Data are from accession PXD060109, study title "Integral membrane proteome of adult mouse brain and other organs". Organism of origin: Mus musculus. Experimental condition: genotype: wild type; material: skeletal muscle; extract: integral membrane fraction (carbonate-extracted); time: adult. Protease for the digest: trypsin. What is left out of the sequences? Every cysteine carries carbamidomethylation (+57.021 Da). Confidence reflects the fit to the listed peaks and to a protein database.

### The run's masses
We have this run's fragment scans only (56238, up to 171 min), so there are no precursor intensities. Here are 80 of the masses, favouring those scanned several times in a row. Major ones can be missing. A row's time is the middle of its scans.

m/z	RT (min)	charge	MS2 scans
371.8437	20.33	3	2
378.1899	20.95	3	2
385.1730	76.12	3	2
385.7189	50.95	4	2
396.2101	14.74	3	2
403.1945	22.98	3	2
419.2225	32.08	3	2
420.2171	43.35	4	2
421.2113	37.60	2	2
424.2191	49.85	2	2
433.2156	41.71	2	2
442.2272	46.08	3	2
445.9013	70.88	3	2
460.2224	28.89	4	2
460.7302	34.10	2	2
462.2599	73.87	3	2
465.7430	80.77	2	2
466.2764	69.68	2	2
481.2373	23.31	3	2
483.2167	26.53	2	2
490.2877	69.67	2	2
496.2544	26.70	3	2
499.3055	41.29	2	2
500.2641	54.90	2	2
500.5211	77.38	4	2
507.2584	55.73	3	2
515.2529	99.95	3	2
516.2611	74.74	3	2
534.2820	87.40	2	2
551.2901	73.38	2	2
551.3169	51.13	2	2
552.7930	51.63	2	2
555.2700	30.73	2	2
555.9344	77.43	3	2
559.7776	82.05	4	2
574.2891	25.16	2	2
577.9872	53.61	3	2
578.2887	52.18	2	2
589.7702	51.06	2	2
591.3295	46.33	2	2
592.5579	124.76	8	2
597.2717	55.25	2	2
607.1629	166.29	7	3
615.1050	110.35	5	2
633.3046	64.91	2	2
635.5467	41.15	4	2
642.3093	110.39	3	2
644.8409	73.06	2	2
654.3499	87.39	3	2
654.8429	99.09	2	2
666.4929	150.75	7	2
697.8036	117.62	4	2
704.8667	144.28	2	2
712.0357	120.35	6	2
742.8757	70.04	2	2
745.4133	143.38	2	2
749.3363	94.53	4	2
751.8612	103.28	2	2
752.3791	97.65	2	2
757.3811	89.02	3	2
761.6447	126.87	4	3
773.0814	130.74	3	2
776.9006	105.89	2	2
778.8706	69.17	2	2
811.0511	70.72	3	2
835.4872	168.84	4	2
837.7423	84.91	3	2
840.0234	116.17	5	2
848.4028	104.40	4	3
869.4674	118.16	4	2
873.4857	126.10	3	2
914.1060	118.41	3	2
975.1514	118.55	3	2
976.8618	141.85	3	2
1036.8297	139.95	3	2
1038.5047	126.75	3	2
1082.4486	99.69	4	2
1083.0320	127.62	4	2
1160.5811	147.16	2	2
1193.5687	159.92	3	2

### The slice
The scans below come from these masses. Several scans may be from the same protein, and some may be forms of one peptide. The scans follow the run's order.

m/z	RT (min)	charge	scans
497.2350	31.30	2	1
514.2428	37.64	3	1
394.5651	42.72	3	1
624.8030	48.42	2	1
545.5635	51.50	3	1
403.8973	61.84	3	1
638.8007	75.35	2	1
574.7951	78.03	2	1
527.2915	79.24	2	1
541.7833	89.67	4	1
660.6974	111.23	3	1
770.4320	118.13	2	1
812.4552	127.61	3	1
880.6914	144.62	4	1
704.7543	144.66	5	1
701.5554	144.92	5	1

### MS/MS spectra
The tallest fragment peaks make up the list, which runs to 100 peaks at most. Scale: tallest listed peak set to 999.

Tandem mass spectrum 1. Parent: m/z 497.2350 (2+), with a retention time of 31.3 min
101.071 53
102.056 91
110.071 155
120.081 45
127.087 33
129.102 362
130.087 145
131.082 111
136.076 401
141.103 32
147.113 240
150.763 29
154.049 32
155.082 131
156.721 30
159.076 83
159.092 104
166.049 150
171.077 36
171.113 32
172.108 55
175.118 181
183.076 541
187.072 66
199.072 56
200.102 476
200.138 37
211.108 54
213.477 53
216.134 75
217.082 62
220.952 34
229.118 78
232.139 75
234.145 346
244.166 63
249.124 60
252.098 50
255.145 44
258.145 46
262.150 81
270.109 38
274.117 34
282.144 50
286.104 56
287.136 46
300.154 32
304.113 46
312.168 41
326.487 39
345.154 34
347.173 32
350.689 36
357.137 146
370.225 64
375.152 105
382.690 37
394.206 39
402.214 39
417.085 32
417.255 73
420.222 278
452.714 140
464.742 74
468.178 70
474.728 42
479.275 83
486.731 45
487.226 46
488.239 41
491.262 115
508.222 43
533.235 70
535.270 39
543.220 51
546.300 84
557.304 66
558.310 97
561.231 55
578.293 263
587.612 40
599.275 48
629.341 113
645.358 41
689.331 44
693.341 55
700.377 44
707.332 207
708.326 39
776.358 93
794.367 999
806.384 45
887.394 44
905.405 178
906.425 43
Candidates:
  AQSESAWSK (confidence 99%)
What each peak is: 101.07 -> immonium Q | 102.06 -> immonium E | 129.10 -> y1-H2O | 130.09 -> y1-NH3 | 131.08 -> internal SA-CO | 147.11 -> y1 | 159.08 -> internal SA | 159.09 -> immonium W | 172.11 -> a2 | 183.08 -> b2-NH3 | 199.07 -> internal SE-H2O | 200.10 -> b2 | 216.13 -> y2-H2O | 217.08 -> internal SE | 234.15 -> y2 | 270.11 -> b3-NH3 | 274.12 -> internal WS | 286.10 -> internal SES-H2O | 287.14 -> b3 | 304.11 -> internal SES | 345.15 -> internal SAW | 375.15 -> internal SESA | 402.21 -> y3-H2O | 420.22 -> y3 | 452.71 -> y8-H2O^2 | 491.26 -> y4 | 578.29 -> y5 | 689.33 -> y6-H2O | 707.33 -> y6 | 776.36 -> y7-H2O | 794.37 -> y7 | 905.41 -> y8-NH3

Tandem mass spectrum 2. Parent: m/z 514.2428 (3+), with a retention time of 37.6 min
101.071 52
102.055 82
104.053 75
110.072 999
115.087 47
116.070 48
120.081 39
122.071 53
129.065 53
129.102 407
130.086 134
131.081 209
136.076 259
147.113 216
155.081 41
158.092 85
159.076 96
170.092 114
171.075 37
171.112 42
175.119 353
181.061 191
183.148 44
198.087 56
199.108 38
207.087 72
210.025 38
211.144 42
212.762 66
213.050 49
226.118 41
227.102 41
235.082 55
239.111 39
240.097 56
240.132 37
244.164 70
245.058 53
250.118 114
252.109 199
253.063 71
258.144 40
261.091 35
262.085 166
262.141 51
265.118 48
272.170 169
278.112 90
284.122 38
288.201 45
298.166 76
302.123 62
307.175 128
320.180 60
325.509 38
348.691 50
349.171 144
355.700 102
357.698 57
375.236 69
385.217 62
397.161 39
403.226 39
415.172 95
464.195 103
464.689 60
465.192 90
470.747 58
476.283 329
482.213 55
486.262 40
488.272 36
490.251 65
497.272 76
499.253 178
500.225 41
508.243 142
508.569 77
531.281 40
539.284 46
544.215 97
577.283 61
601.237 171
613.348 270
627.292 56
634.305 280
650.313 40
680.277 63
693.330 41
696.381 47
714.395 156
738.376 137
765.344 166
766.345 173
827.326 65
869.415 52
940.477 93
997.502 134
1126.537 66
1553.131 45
Candidates:
  HNYEGPETHTSLR (confidence 99%)
What each peak is: 102.06 -> immonium E | 110.07 -> immonium H | 136.08 -> immonium Y | 155.08 -> internal GP | 158.09 -> y1-NH3 | 175.12 -> y1 | 199.11 -> internal PE-CO | 227.10 -> internal PE | 235.08 -> b2-NH3 | 239.11 -> internal TH | 250.12 -> internal NY-CO | 252.11 -> b2 | 278.11 -> internal NY | 284.12 -> internal EGP | 288.20 -> y2 | 298.17 -> y5-H2O^2 | 307.18 -> y5^2 | 348.69 -> y6-H2O^2 | 357.70 -> y6^2 | 375.24 -> y3 | 397.16 -> b3-H2O | 415.17 -> b3 | 464.69 -> b8^2 | 470.75 -> y8^2 | 476.28 -> y4 | 490.25 -> y9-H2O^2 | 499.25 -> y9^2 | 508.24 -> parent-H2O^3 | 508.57 -> parent-NH3^3 | 544.22 -> b4 | 601.24 -> b5 | 613.35 -> y5 | 680.28 -> b6-H2O | 693.33 -> y12-H2O^2 | 696.38 -> y6-H2O | 714.40 -> y6 | 827.33 -> b7 | 940.48 -> y8 | 997.50 -> y9 | 1126.54 -> y10

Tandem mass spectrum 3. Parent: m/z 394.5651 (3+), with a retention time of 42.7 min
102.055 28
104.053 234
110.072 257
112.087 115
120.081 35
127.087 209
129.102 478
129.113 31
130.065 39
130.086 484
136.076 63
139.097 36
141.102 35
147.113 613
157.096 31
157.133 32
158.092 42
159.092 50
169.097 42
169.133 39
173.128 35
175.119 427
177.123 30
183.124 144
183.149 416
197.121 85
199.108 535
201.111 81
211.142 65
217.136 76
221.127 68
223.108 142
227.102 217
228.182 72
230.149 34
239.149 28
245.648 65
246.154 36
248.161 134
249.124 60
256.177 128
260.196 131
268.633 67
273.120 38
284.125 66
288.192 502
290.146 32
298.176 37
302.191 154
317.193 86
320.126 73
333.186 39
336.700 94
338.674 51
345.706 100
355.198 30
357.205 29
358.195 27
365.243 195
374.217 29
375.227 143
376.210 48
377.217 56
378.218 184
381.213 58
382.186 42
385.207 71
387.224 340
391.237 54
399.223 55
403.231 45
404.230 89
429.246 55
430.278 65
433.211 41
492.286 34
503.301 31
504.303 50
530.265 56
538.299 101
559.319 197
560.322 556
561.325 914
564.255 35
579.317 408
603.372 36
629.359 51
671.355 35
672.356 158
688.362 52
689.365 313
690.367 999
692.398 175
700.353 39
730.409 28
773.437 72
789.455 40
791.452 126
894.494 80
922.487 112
Candidates:
  RVHPISTMIK (confidence 99%)
What each peak is: 104.05 -> immonium M | 110.07 -> immonium H | 112.09 -> immonium R-NH3 | 120.08 -> b2-NH3^2 | 129.10 -> y1-H2O | 129.11 -> a1 | 130.09 -> y1-NH3 | 147.11 -> y1 | 197.12 -> b3^2 | 228.18 -> a2 | 239.15 -> b2-NH3 | 245.65 -> b4^2 | 256.18 -> b2 | 260.20 -> y2 | 298.18 -> internal PIS | 302.19 -> b5^2 | 320.13 -> internal STM | 336.70 -> b6-H2O^2 | 345.71 -> b6^2 | 365.24 -> a3 | 375.23 -> b3-H2O | 376.21 -> b3-NH3 | 387.22 -> b7-H2O^2 | 391.24 -> y3 | 399.22 -> internal PIST | 433.21 -> internal ISTM | 492.29 -> y4 | 530.27 -> internal PISTM | 579.32 -> y5 | 603.37 -> b5 | 692.40 -> y6 | 773.44 -> b7-H2O | 789.46 -> y7 | 791.45 -> b7 | 894.49 -> a8 | 922.49 -> b8

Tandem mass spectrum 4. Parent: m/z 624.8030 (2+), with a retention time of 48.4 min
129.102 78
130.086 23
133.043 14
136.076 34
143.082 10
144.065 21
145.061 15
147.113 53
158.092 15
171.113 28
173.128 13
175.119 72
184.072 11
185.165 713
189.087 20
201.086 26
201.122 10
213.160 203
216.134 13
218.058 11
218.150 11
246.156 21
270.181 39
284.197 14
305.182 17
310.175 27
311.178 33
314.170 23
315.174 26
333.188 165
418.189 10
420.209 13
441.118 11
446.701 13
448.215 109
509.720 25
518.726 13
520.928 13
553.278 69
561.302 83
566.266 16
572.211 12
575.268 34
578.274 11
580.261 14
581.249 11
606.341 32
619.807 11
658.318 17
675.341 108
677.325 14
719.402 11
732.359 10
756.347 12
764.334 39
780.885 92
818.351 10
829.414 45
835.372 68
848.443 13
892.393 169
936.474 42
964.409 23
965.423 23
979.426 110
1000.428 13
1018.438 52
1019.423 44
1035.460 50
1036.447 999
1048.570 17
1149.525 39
Candidates:
  VIGSGCNLDSAR (confidence 99%)
What each peak is: 133.04 -> immonium C(cam) | 145.06 -> internal GS | 158.09 -> y1-NH3 | 171.11 -> internal IG | 175.12 -> y1 | 185.17 -> a2 | 213.16 -> b2 | 218.06 -> internal GC | 246.16 -> y2 | 270.18 -> b3 | 315.17 -> y3-H2O | 333.19 -> y3 | 418.19 -> y7^2 | 446.70 -> y8^2 | 448.22 -> y4 | 509.72 -> y10-H2O^2 | 518.73 -> y10^2 | 561.30 -> y5 | 566.27 -> y11-H2O^2 | 575.27 -> y11^2 | 658.32 -> y6-NH3 | 675.34 -> y6 | 818.35 -> y7-NH3 | 835.37 -> y7 | 892.39 -> y8 | 979.43 -> y9 | 1018.44 -> y10-H2O | 1019.42 -> y10-NH3 | 1036.45 -> y10 | 1149.53 -> y11

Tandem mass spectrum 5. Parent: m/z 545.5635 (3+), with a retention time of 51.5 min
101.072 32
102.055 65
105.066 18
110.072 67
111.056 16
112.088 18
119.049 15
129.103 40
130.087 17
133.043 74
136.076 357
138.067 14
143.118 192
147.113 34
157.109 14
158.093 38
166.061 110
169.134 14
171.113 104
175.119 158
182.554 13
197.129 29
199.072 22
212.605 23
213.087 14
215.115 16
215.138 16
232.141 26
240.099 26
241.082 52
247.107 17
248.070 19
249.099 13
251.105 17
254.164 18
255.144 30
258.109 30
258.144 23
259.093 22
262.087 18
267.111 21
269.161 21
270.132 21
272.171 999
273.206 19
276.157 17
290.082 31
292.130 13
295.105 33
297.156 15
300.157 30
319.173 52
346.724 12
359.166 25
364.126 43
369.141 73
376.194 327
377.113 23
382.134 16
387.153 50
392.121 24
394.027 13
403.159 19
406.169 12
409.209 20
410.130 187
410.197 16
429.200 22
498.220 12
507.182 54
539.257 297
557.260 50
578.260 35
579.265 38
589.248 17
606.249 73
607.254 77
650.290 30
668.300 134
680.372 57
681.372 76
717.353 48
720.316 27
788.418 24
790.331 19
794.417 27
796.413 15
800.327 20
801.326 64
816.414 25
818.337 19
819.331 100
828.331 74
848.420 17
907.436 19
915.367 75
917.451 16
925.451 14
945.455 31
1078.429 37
Candidates:
  AVEEQYSCEYGSGR (confidence 99%)
What each peak is: 101.07 -> immonium Q | 102.06 -> immonium E | 112.09 -> immonium R-NH3 | 133.04 -> immonium C(cam) | 136.08 -> immonium Y | 143.12 -> a2 | 157.11 -> y1-H2O | 158.09 -> y1-NH3 | 171.11 -> b2 | 175.12 -> y1 | 215.12 -> y2-NH3 | 232.14 -> y2 | 270.13 -> y5^2 | 300.16 -> b3 | 319.17 -> y3 | 359.17 -> y4-NH3 | 369.14 -> internal EEQ-H2O | 376.19 -> y4 | 377.11 -> internal SCE | 387.15 -> internal EEQ | 429.20 -> b4 | 539.26 -> y5 | 557.26 -> b5 | 650.29 -> y6-H2O | 668.30 -> y6 | 720.32 -> b6 | 790.33 -> b7-NH3 | 828.33 -> y7 | 915.37 -> y8 | 1078.43 -> y9

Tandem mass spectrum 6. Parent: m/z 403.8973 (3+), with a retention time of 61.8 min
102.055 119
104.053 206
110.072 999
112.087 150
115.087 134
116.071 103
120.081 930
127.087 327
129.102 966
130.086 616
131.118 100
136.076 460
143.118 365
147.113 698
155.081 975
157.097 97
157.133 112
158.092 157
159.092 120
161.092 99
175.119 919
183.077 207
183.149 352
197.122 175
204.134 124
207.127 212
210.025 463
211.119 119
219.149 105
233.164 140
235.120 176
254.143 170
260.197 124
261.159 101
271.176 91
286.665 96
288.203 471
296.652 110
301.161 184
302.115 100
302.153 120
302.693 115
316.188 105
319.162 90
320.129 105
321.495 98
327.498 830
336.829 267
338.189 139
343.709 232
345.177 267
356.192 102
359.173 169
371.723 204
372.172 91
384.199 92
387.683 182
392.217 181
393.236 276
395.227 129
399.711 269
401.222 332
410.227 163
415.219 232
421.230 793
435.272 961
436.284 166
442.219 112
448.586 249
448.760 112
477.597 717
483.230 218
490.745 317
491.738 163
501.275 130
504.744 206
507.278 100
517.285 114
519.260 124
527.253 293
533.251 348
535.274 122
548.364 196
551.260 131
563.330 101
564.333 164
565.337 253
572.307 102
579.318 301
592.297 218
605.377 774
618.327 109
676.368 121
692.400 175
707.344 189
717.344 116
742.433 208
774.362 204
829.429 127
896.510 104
Against scan 3, the neutral mass is about 28.00 Da heavier. Shared peaks include scan 3's y1, y2, y5 and y6. Moved by the same mass, divided by the ion's charge: that scan's b3^2 to 211.12, b5^2 to 316.19.
Candidates:
  [+27.9949]-RVHPISTMIK (confidence 80%)
  anything else (confidence 20%)
What each peak is: 104.05 -> immonium M | 110.07 -> immonium H | 112.09 -> immonium R-NH3 | 129.10 -> y1-H2O | 130.09 -> y1-NH3 | 147.11 -> y1 | 211.12 -> b3^2 | 260.20 -> y2 | 302.12 -> internal STM-H2O | 316.19 -> b5^2 | 320.13 -> internal STM | 338.19 -> y6-NH3^2 | 393.24 -> a3 | 395.23 -> y7^2 | 401.22 -> b7-H2O^2 | 410.23 -> b7^2 | 421.23 -> b3 | 579.32 -> y5 | 692.40 -> y6

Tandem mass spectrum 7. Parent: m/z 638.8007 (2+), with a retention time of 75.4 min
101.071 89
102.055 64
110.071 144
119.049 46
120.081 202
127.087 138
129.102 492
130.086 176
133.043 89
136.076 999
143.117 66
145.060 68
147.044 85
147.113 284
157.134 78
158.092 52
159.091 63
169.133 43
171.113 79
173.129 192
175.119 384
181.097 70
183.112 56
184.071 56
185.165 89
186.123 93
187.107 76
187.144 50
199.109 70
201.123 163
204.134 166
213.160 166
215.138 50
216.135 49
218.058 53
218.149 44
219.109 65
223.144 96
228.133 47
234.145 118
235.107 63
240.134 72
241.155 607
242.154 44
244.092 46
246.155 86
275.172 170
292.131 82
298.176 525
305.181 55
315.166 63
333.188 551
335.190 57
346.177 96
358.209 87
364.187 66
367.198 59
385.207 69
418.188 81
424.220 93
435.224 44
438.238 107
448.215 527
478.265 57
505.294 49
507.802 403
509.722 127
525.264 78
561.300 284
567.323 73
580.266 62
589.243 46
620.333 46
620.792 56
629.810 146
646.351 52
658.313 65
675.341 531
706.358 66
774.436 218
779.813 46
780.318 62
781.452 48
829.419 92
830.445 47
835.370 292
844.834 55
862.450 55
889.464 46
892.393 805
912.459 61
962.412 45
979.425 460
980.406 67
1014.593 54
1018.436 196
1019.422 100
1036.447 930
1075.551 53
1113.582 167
Compared with scan 4, the neutral mass is about 28.00 Da heavier. Recurring here: that scan's y4, y5, y6, y7, y7^2, y8, y9 and y10. Moved by the same mass: that scan's b2 to 241.16, b3 to 298.18.
Candidates:
  [+27.9949]-VIGSGCNLDSAR (confidence 80%)
  anything else (confidence 20%)
What each peak is: 133.04 -> immonium C(cam) | 143.12 -> internal IG-CO | 145.06 -> internal GS | 158.09 -> y1-NH3 | 171.11 -> internal IG | 175.12 -> y1 | 213.16 -> a2 | 218.06 -> internal GC | 223.14 -> b2-H2O | 228.13 -> internal NL | 241.16 -> b2 | 246.16 -> y2 | 298.18 -> b3 | 315.17 -> internal IGSG | 333.19 -> y3 | 367.20 -> b4-H2O | 385.21 -> b4 | 418.19 -> y7^2 | 424.22 -> b5-H2O | 448.22 -> y4 | 509.72 -> y10-H2O^2 | 561.30 -> y5 | 658.31 -> y6-NH3 | 675.34 -> y6 | 835.37 -> y7 | 892.39 -> y8 | 979.43 -> y9 | 1018.44 -> y10-H2O | 1019.42 -> y10-NH3 | 1036.45 -> y10

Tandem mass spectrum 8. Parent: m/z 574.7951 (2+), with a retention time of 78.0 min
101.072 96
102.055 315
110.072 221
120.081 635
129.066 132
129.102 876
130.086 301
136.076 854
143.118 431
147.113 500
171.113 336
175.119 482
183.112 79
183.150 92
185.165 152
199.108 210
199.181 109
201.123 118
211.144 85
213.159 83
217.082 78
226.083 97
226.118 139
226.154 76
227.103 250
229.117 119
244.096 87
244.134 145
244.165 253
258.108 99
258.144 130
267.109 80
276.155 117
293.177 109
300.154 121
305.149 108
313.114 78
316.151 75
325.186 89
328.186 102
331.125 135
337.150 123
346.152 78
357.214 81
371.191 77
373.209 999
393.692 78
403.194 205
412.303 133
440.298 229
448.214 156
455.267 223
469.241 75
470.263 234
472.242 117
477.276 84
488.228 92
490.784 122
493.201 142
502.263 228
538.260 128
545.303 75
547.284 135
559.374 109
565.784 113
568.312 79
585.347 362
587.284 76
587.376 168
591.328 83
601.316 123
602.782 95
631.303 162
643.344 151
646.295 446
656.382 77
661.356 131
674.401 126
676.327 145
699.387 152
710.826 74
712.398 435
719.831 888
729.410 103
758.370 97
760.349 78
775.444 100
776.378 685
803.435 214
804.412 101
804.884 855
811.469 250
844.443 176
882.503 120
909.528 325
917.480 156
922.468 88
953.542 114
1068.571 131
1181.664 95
Candidates:
  [+27.9949]-LYDKIDPEK (confidence 85%)
  anything else (confidence 15%)
What each peak is: 102.06 -> immonium E | 129.10 -> y1-H2O | 130.09 -> y1-NH3 | 136.08 -> immonium Y | 147.11 -> y1 | 258.14 -> y2-H2O | 276.16 -> y2 | 305.15 -> b2 | 357.21 -> internal DKI | 373.21 -> y3 | 472.24 -> internal DKID | 488.23 -> y4 | 565.78 -> parent-H2O^2 | 601.32 -> y5 | 643.34 -> b5-H2O | 661.36 -> b5 | 712.40 -> y6-NH3 | 729.41 -> y6 | 758.37 -> b6-H2O | 776.38 -> b6 | 844.44 -> y7

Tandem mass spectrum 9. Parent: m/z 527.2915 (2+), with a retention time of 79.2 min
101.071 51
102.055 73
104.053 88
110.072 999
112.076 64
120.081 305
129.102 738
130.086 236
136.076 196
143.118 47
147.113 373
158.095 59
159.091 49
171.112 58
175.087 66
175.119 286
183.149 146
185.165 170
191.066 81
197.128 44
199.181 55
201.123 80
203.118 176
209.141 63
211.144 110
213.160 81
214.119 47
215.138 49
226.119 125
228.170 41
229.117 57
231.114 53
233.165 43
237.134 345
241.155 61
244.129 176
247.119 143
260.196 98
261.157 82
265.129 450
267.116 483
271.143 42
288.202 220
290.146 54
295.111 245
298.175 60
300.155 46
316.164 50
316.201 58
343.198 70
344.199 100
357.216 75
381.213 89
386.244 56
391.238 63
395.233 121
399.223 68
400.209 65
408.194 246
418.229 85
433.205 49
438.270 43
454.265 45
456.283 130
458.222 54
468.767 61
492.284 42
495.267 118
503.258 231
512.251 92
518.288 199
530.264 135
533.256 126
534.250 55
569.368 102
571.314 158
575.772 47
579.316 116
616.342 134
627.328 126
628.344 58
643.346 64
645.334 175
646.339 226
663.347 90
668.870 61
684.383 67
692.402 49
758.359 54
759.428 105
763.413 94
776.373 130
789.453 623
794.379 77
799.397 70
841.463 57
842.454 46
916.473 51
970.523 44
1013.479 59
Against scan 3, this peptide measures about 128.11 Da lighter. Recurring here: scan 3's y1, y2, y3, y4, y5, y6 and y7. Shifted by that mass: that scan's b7 to 663.35 (b6 here), b8 to 794.38 (b7 here).
Candidates:
  [+27.9949]-VHPISTMIK (confidence 85%)
  anything else (confidence 15%)
What each peak is: 104.05 -> immonium M | 110.07 -> immonium H | 129.10 -> y1-H2O | 130.09 -> y1-NH3 | 147.11 -> y1 | 237.13 -> a2 | 247.12 -> b2-H2O | 260.20 -> y2 | 265.13 -> b2 | 298.18 -> internal PIS | 391.24 -> y3 | 395.23 -> y7^2 | 399.22 -> internal PIST | 492.28 -> y4 | 518.29 -> parent-H2O^2 | 530.26 -> internal PISTM | 579.32 -> y5 | 643.35 -> internal PISTMI | 645.33 -> b6-H2O | 663.35 -> b6 | 692.40 -> y6 | 776.37 -> b7-H2O | 789.45 -> y7 | 794.38 -> b7

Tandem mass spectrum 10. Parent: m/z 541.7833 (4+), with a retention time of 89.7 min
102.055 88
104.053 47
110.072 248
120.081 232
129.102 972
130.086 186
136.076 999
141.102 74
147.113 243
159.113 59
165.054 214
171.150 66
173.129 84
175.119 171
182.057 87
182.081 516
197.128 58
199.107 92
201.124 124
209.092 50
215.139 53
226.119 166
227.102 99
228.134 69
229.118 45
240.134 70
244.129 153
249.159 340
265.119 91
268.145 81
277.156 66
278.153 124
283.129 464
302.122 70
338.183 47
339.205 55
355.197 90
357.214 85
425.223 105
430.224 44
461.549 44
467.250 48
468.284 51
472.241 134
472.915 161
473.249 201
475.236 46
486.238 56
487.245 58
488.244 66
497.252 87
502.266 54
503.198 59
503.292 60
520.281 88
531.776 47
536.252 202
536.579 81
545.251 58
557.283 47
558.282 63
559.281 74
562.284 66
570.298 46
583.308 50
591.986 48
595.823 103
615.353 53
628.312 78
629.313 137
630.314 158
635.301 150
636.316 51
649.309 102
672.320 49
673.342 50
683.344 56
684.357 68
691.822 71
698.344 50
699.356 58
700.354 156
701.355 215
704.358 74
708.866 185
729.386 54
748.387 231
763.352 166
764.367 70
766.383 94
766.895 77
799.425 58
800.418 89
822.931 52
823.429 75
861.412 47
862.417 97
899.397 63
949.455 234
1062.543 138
Candidates:
  LYDKIDPEKLSVNSHFMK (confidence 99%)
What each peak is: 102.06 -> immonium E | 104.05 -> immonium M | 110.07 -> immonium H | 120.08 -> immonium F | 129.10 -> y1-H2O | 130.09 -> y1-NH3 | 136.08 -> immonium Y | 147.11 -> y1 | 249.16 -> a2 | 277.16 -> b2 | 278.15 -> y2 | 355.20 -> internal PEK | 357.21 -> internal DKI | 425.22 -> y3 | 468.28 -> internal PEKL | 472.24 -> internal DKID | 472.92 -> y12^3 | 473.25 -> y12^3 13C | 475.24 -> y8^2 | 502.27 -> b4-H2O | 520.28 -> b4 | 531.78 -> y9^2 | 545.25 -> y4-NH3 | 562.28 -> y4 | 595.82 -> y10^2 | 615.35 -> b5-H2O | 649.31 -> y5 | 673.34 -> b17^3 | 684.36 -> y17^3 | 700.35 -> y12-NH3^2 | 708.87 -> y12^2 | 748.39 -> b6 | 763.35 -> y6 | 766.38 -> y13^2 | 822.93 -> y14^2 | 823.43 -> y14^2 13C | 862.42 -> y7 | 949.46 -> y8 | 1062.54 -> y9

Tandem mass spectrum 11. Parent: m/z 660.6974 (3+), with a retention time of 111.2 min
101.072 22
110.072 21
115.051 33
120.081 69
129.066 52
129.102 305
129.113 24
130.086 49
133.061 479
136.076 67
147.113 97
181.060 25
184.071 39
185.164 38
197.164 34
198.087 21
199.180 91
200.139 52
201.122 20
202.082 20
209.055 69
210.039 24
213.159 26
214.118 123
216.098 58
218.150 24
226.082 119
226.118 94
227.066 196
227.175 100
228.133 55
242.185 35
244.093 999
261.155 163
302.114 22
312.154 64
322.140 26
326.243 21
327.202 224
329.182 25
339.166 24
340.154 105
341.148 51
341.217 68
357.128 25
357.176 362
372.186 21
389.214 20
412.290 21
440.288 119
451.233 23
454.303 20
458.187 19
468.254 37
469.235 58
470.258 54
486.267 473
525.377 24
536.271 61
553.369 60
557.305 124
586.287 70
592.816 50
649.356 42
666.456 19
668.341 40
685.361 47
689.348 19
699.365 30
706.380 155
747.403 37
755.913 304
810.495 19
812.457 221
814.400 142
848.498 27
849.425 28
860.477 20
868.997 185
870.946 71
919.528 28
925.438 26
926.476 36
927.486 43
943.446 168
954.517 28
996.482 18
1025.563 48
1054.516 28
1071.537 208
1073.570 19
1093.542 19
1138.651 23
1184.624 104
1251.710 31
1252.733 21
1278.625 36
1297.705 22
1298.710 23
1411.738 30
Candidates:
  DQLIVNLLKEEQAPQNK (confidence 99%)
What each peak is: 101.07 -> immonium Q | 129.10 -> y1-H2O | 130.09 -> y1-NH3 | 147.11 -> y1 | 185.16 -> internal IV-CO | 199.18 -> internal LI-CO | 200.14 -> internal NL-CO | 213.16 -> internal IV | 214.12 -> internal VN | 216.10 -> a2 | 226.08 -> b2-H2O | 226.12 -> internal PQ | 227.07 -> b2-NH3 | 227.18 -> internal LI | 228.13 -> internal NL | 242.19 -> internal LK | 244.09 -> b2 | 261.16 -> y2 | 326.24 -> internal LIV | 327.20 -> internal IVN | 329.18 -> a3 | 339.17 -> b3-H2O | 340.15 -> b3-NH3 | 341.22 -> internal NLL | 357.18 -> b3 | 372.19 -> y3-NH3 | 389.21 -> y3 | 440.29 -> internal LIVN | 454.30 -> internal QLIV | 458.19 -> internal EEQA | 468.25 -> y4-H2O | 469.24 -> y4-NH3 | 470.26 -> b4 | 486.27 -> y4 | 536.27 -> y9^2 | 557.31 -> y5 | 592.82 -> y10^2 | 649.36 -> y11^2 | 668.34 -> y6-NH3 | 685.36 -> y6 | 706.38 -> y12^2 | 747.40 -> y13-NH3^2 | 755.91 -> y13^2 | 812.46 -> y14^2 | 814.40 -> y7 | 869.00 -> y15^2 | 925.44 -> y8-H2O | 943.45 -> y8 | 1054.52 -> y9-NH3 | 1071.54 -> y9 | 1184.62 -> y10 | 1297.71 -> y11 | 1298.71 -> y11 13C | 1411.74 -> y12

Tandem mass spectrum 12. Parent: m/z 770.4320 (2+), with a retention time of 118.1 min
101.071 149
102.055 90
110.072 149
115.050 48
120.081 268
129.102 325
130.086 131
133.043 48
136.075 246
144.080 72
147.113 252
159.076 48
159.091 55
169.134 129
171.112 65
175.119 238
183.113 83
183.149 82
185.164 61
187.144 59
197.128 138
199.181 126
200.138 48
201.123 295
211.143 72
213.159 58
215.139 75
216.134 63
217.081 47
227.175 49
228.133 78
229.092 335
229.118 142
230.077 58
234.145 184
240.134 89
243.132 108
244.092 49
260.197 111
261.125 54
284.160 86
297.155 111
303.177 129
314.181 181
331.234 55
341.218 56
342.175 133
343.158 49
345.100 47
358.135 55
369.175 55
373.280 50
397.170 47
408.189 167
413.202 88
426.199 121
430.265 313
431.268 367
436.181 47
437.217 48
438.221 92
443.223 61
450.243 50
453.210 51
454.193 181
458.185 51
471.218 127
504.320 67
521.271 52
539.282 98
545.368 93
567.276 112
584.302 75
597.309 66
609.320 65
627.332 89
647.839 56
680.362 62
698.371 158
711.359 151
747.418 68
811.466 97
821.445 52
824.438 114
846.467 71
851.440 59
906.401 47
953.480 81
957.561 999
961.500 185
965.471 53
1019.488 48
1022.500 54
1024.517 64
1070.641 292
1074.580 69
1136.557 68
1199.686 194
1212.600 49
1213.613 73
Candidates: unassigned
Several fragments fit a peptide of similar m/z: ISDQDNDGTLNDAELNFFQR/3 at m/z 771.35, with 175.12 -> y1 | 201.12 -> b2 | 303.18 -> y2 | 450.24 -> y3 | 711.36 -> y5 | 824.44 -> y6 | 953.48 -> y7 | 1024.52 -> y8

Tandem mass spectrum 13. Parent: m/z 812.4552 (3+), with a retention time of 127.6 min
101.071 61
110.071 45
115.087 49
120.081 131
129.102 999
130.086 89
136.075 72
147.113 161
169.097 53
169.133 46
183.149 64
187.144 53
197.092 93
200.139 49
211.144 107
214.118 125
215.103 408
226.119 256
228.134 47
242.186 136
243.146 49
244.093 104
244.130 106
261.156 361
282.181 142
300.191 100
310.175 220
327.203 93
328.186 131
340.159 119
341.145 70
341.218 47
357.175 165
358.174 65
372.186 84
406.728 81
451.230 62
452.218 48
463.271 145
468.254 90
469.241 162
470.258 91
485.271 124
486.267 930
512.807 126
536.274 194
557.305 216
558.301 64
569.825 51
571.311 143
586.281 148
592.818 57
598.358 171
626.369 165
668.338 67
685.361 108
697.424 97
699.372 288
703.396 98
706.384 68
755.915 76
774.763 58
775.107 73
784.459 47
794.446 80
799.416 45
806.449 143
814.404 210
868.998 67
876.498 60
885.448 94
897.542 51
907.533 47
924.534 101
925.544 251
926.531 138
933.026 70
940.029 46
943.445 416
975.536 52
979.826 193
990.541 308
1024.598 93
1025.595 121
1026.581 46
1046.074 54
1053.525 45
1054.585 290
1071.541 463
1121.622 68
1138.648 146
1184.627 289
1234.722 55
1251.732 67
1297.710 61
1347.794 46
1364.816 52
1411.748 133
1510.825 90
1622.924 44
Against scan 11, this peptide measures about 455.27 Da heavier. Shared peaks include that scan's y9^2, y10, y10^2, y11, y12, y12^2, y13^2 and y15^2. Moved by the same mass: that scan's b2 to 699.37 (b6 here), b4 to 925.54 (b8 here).
Candidates:
  [+42.0106]-ATLKDQLIVNLLKEEQAPQNK (confidence 99%)
What each peak is: 101.07 -> immonium Q | 129.10 -> y1-H2O | 130.09 -> y1-NH3 | 147.11 -> y1 | 169.10 -> internal AP | 197.09 -> b2-H2O | 200.14 -> internal NL-CO | 214.12 -> internal VN | 215.10 -> b2 | 226.12 -> internal PQ | 228.13 -> internal NL | 242.19 -> internal LK | 243.15 -> y2-H2O | 244.09 -> internal DQ | 244.13 -> y2-NH3 | 261.16 -> y2 | 300.19 -> a3 | 310.18 -> b3-H2O | 327.20 -> internal IVN | 328.19 -> b3 | 340.16 -> internal PQN | 341.22 -> internal NLL | 357.18 -> internal DQL | 372.19 -> y3-NH3 | 406.73 -> b7^2 | 463.27 -> b8^2 | 468.25 -> y4-H2O | 469.24 -> y4-NH3 | 470.26 -> internal DQLI | 485.27 -> internal LKDQ | 486.27 -> y4 | 512.81 -> b9^2 | 536.27 -> y9^2 | 557.31 -> y5 | 569.83 -> b10^2 | 571.31 -> b5 | 592.82 -> y10^2 | 626.37 -> b11^2 | 668.34 -> y6-NH3 | 685.36 -> y6 | 699.37 -> b6 | 703.40 -> y18^3 | 706.38 -> y12^2 | 755.92 -> y13^2 | 794.45 -> b7-H2O | 806.45 -> parent-H2O^3 | 814.40 -> y7 | 869.00 -> y15^2 | 897.54 -> a8 | 907.53 -> b8-H2O | 925.54 -> b8 | 933.03 -> y16^2 | 940.03 -> b16^2 | 943.45 -> y8 | 990.54 -> y17^2 | 1024.60 -> b9 | 1046.07 -> y18-NH3^2 | 1053.53 -> y9-H2O | 1054.59 -> y18^2 | 1071.54 -> y9 | 1121.62 -> b10-NH3 | 1138.65 -> b10 | 1184.63 -> y10 | 1251.73 -> b11 | 1297.71 -> y11 | 1347.79 -> b12-NH3 | 1364.82 -> b12 | 1411.75 -> y12 | 1510.83 -> y13

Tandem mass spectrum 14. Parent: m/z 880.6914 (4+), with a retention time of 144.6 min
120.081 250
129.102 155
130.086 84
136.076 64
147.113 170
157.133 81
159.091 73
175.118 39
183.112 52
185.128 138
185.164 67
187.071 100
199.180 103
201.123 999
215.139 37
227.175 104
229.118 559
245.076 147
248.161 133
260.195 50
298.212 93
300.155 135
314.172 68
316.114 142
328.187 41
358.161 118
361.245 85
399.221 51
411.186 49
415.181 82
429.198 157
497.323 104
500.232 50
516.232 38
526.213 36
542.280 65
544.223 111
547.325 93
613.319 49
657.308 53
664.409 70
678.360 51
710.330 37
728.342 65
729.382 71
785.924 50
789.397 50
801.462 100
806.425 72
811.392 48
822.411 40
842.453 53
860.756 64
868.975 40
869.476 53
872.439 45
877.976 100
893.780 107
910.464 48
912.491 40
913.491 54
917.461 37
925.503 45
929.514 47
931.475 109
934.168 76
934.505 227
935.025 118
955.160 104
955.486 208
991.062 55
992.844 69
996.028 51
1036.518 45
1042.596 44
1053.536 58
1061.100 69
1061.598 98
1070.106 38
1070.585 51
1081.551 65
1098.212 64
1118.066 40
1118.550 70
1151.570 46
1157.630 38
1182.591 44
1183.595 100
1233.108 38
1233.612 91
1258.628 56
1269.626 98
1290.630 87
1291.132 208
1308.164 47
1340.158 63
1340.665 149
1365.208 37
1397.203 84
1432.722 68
Candidates:
  DLADELALVDVMEDKLKGEMM[+15.9949]DLQHGSLFLK (confidence 55%)
  DLADELALVDVMEDKLKGEM[+15.9949]MDLQHGSLFLK (confidence 45%)
The peaks do not settle the modification site.
What each peak is (best match): 120.08 -> immonium F | 129.10 -> y1-H2O | 130.09 -> y1-NH3 | 147.11 -> y1 | 157.13 -> internal LA-CO | 185.13 -> internal LA | 187.07 -> internal AD | 201.12 -> a2 | 229.12 -> b2 | 245.08 -> internal DE | 260.20 -> y2 | 298.21 -> internal LAL | 300.16 -> b3 | 314.17 -> internal ELA | 316.11 -> internal ADE | 328.19 -> internal LVD | 358.16 -> internal DEL | 399.22 -> internal ALVD | 415.18 -> b4 | 429.20 -> internal LADE | 516.23 -> a5 | 526.21 -> b5-H2O | 544.22 -> b5 | 657.31 -> b6 | 664.41 -> y6 | 710.33 -> b7-H2O | 728.34 -> b7 | 789.40 -> y20^3 | 801.46 -> y7 | 811.39 -> y14^2 | 822.41 -> y21^3 | 860.76 -> y22^3 | 893.78 -> y23^3 | 912.49 -> y8-NH3 | 929.51 -> y8 | 931.48 -> y24^3 | 955.16 -> y25^3 | 992.84 -> y26^3 | 996.03 -> y17^2 | 1042.60 -> y9 | 1053.54 -> y18^2 | 1118.07 -> y19^2 | 1157.63 -> y10 | 1183.60 -> y20^2 | 1233.11 -> y21^2 | 1233.61 -> y21^2 13C | 1258.63 -> y22-CH4SO^2 | 1290.63 -> y22^2 | 1291.13 -> y22^2 13C | 1308.16 -> y23-CH4SO^2 | 1340.16 -> y23^2 | 1340.67 -> y23^2 13C

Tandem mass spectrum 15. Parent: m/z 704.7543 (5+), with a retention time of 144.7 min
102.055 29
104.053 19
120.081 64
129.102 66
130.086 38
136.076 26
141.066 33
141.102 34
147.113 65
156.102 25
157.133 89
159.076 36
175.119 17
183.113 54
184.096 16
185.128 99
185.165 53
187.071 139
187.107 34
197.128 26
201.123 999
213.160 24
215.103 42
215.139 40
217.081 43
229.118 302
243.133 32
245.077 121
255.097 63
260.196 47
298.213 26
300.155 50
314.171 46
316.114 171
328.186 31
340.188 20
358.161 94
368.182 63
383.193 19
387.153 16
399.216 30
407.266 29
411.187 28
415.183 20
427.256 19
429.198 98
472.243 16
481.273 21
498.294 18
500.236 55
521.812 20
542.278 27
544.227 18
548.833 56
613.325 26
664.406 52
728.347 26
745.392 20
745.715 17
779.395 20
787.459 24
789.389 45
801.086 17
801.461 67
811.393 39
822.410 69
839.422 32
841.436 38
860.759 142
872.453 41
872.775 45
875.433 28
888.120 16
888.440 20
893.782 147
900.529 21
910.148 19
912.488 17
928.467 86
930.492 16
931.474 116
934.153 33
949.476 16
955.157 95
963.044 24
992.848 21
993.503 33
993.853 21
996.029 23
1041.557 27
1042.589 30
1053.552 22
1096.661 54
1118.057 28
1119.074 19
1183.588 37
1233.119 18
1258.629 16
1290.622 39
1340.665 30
Candidates:
  DLADELALVDVMEDKLKGEMM[+15.9949]DLQHGSLFLK (confidence 50%)
  DLADELALVDVMEDKLKGEM[+15.9949]MDLQHGSLFLK (confidence 50%)
The peaks do not settle the modification site.
What each peak is (best match): 102.06 -> immonium E | 104.05 -> immonium M | 120.08 -> immonium F | 129.10 -> y1-H2O | 130.09 -> y1-NH3 | 147.11 -> y1 | 157.13 -> internal LA-CO | 159.08 -> internal AD-CO | 185.13 -> internal LA | 185.17 -> internal LV-CO | 187.07 -> internal AD | 187.11 -> internal VD-CO | 201.12 -> a2 | 213.16 -> internal LV | 215.10 -> internal VD | 215.14 -> internal EL-CO | 217.08 -> internal DE-CO | 229.12 -> b2 | 243.13 -> internal EL | 245.08 -> internal DE | 260.20 -> y2 | 298.21 -> internal LAL | 300.16 -> b3 | 314.17 -> internal ELA | 316.11 -> internal ADE | 328.19 -> internal LVD | 358.16 -> internal DEL | 407.27 -> y3 | 415.18 -> b4 | 427.26 -> internal ELAL | 429.20 -> internal LADE | 521.81 -> y9^2 | 544.23 -> b5 | 664.41 -> y6 | 728.35 -> b7 | 745.72 -> y19^3 | 779.40 -> y14-CH4SO^2 | 789.39 -> y20^3 | 801.46 -> y7 | 811.39 -> y14^2 | 822.41 -> y21^3 | 841.44 -> b8 | 860.76 -> y22^3 | 875.43 -> y15^2 | 893.78 -> y23^3 | 912.49 -> y8-NH3 | 931.47 -> y24^3 | 955.16 -> y25^3 | 992.85 -> y26^3 | 996.03 -> y17^2 | 1042.59 -> y9 | 1053.55 -> y18^2 | 1118.06 -> y19^2 | 1183.59 -> y20^2 | 1233.12 -> y21^2 | 1258.63 -> y22-CH4SO^2 | 1290.62 -> y22^2

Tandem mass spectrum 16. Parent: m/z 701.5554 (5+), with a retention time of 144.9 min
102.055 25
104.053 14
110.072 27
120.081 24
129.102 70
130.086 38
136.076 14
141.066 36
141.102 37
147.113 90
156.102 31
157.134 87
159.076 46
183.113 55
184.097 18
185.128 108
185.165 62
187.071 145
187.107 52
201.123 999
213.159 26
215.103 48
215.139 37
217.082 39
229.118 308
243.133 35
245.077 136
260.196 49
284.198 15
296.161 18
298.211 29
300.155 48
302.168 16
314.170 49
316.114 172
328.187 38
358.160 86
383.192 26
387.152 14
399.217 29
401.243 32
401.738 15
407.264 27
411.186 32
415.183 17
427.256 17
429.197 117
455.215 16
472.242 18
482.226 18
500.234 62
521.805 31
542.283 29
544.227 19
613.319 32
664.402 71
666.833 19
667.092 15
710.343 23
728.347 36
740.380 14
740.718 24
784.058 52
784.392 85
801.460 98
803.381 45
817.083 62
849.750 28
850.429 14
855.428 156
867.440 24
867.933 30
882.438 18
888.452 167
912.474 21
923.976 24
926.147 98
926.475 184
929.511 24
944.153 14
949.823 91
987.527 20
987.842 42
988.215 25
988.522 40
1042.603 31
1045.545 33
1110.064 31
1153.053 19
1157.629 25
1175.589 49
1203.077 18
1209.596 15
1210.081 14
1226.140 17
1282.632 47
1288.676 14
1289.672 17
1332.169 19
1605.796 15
Candidates:
  DLADELALVDVMEDKLKGEMMDLQHGSLFLK (confidence 99%)
What each peak is: 102.06 -> immonium E | 104.05 -> immonium M | 110.07 -> immonium H | 120.08 -> immonium F | 129.10 -> y1-H2O | 130.09 -> y1-NH3 | 147.11 -> y1 | 157.13 -> internal LA-CO | 159.08 -> internal AD-CO | 185.13 -> internal LA | 185.17 -> internal LV-CO | 187.07 -> internal AD | 187.11 -> internal VD-CO | 201.12 -> a2 | 213.16 -> internal LV | 215.10 -> internal VD | 215.14 -> internal EL-CO | 217.08 -> internal DE-CO | 229.12 -> b2 | 243.13 -> internal EL | 245.08 -> internal DE | 260.20 -> y2 | 284.20 -> internal ALV | 296.16 -> internal ELA-H2O | 298.21 -> internal LAL | 300.16 -> b3 | 314.17 -> internal ELA | 316.11 -> internal ADE | 328.19 -> internal LVD | 358.16 -> internal DEL | 407.26 -> y3 | 415.18 -> b4 | 427.26 -> internal ELAL | 429.20 -> internal LADE | 521.81 -> y9^2 | 544.23 -> b5 | 664.40 -> y6 | 710.34 -> b7-H2O | 728.35 -> b7 | 740.38 -> y19^3 | 740.72 -> y19^3 13C | 784.06 -> y20^3 | 784.39 -> y20^3 13C | 801.46 -> y7 | 803.38 -> y14^2 | 817.08 -> y21^3 | 855.43 -> y22^3 | 867.44 -> y15^2 | 888.45 -> y23^3 | 923.98 -> y16^2 | 926.15 -> y24^3 | 926.48 -> y24^3 13C | 929.51 -> y8 | 949.82 -> y25^3 | 987.53 -> y26^3 | 1042.60 -> y9 | 1045.55 -> y18^2 | 1110.06 -> y19^2 | 1157.63 -> y10 | 1175.59 -> y20^2 | 1282.63 -> y22^2 | 1288.68 -> y11 | 1289.67 -> y11 13C | 1332.17 -> y23^2 | 1605.80 -> y14

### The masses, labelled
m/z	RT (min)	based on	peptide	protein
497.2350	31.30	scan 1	AQSESAWSK	H2-Ab1
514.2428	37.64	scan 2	HNYEGPETHTSLR	H2-Ab1
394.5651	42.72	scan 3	RVHPISTMIK	Ldha
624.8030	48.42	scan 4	VIGSGCNLDSAR	Ldha (or a close relative)
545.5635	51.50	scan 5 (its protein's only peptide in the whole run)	AVEEQYSCEYGSGR	Slc25a3 (rests on one peptide)
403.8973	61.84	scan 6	[+27.9949]-RVHPISTMIK (uncertain)	Ldha, if the peptide is right
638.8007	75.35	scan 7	[+27.9949]-VIGSGCNLDSAR (uncertain)	Ldha (or a close relative), if the peptide is right
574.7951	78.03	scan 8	[+27.9949]-LYDKIDPEK	Ndufab1
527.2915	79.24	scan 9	[+27.9949]-VHPISTMIK	Ldha
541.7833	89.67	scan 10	LYDKIDPEKLSVNSHFMK	Ndufab1
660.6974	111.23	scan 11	DQLIVNLLKEEQAPQNK	Ldha
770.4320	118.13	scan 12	unlabelled	-
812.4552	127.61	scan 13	[+42.0106]-ATLKDQLIVNLLKEEQAPQNK	Ldha
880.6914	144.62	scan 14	DLADELALVDVMEDKLKGEMM[+15.9949]DLQHGSLFLK (site uncertain)	Ldha
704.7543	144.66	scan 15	DLADELALVDVMEDKLKGEMM[+15.9949]DLQHGSLFLK (site uncertain)	Ldha
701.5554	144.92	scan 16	DLADELALVDVMEDKLKGEMMDLQHGSLFLK	Ldha

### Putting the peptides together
- Scans 1 and 2: 2 peptides of H-2 class II histocompatibility antigen, A beta chain (H2-Ab1, P14483). These scans cover residues 108-120 and 218-226 of its 265 residues.
- Scans 3, 4, 9, 11, 13, 14, 15 and 16: 6 peptides of L-lactate dehydrogenase A chain (Ldha, P06151). These scans cover residues 2-22, 43-73, 158-169 and 269-278 of its 332 residues. 1 of the peptides could also come from a close relative. Scans 6 and 7 may belong here too.
- Scans 8 and 10: 2 peptides of Acyl carrier protein, mitochondrial (Ndufab1, Q9CR21). These scans cover residues 89-106 of its 156 residues.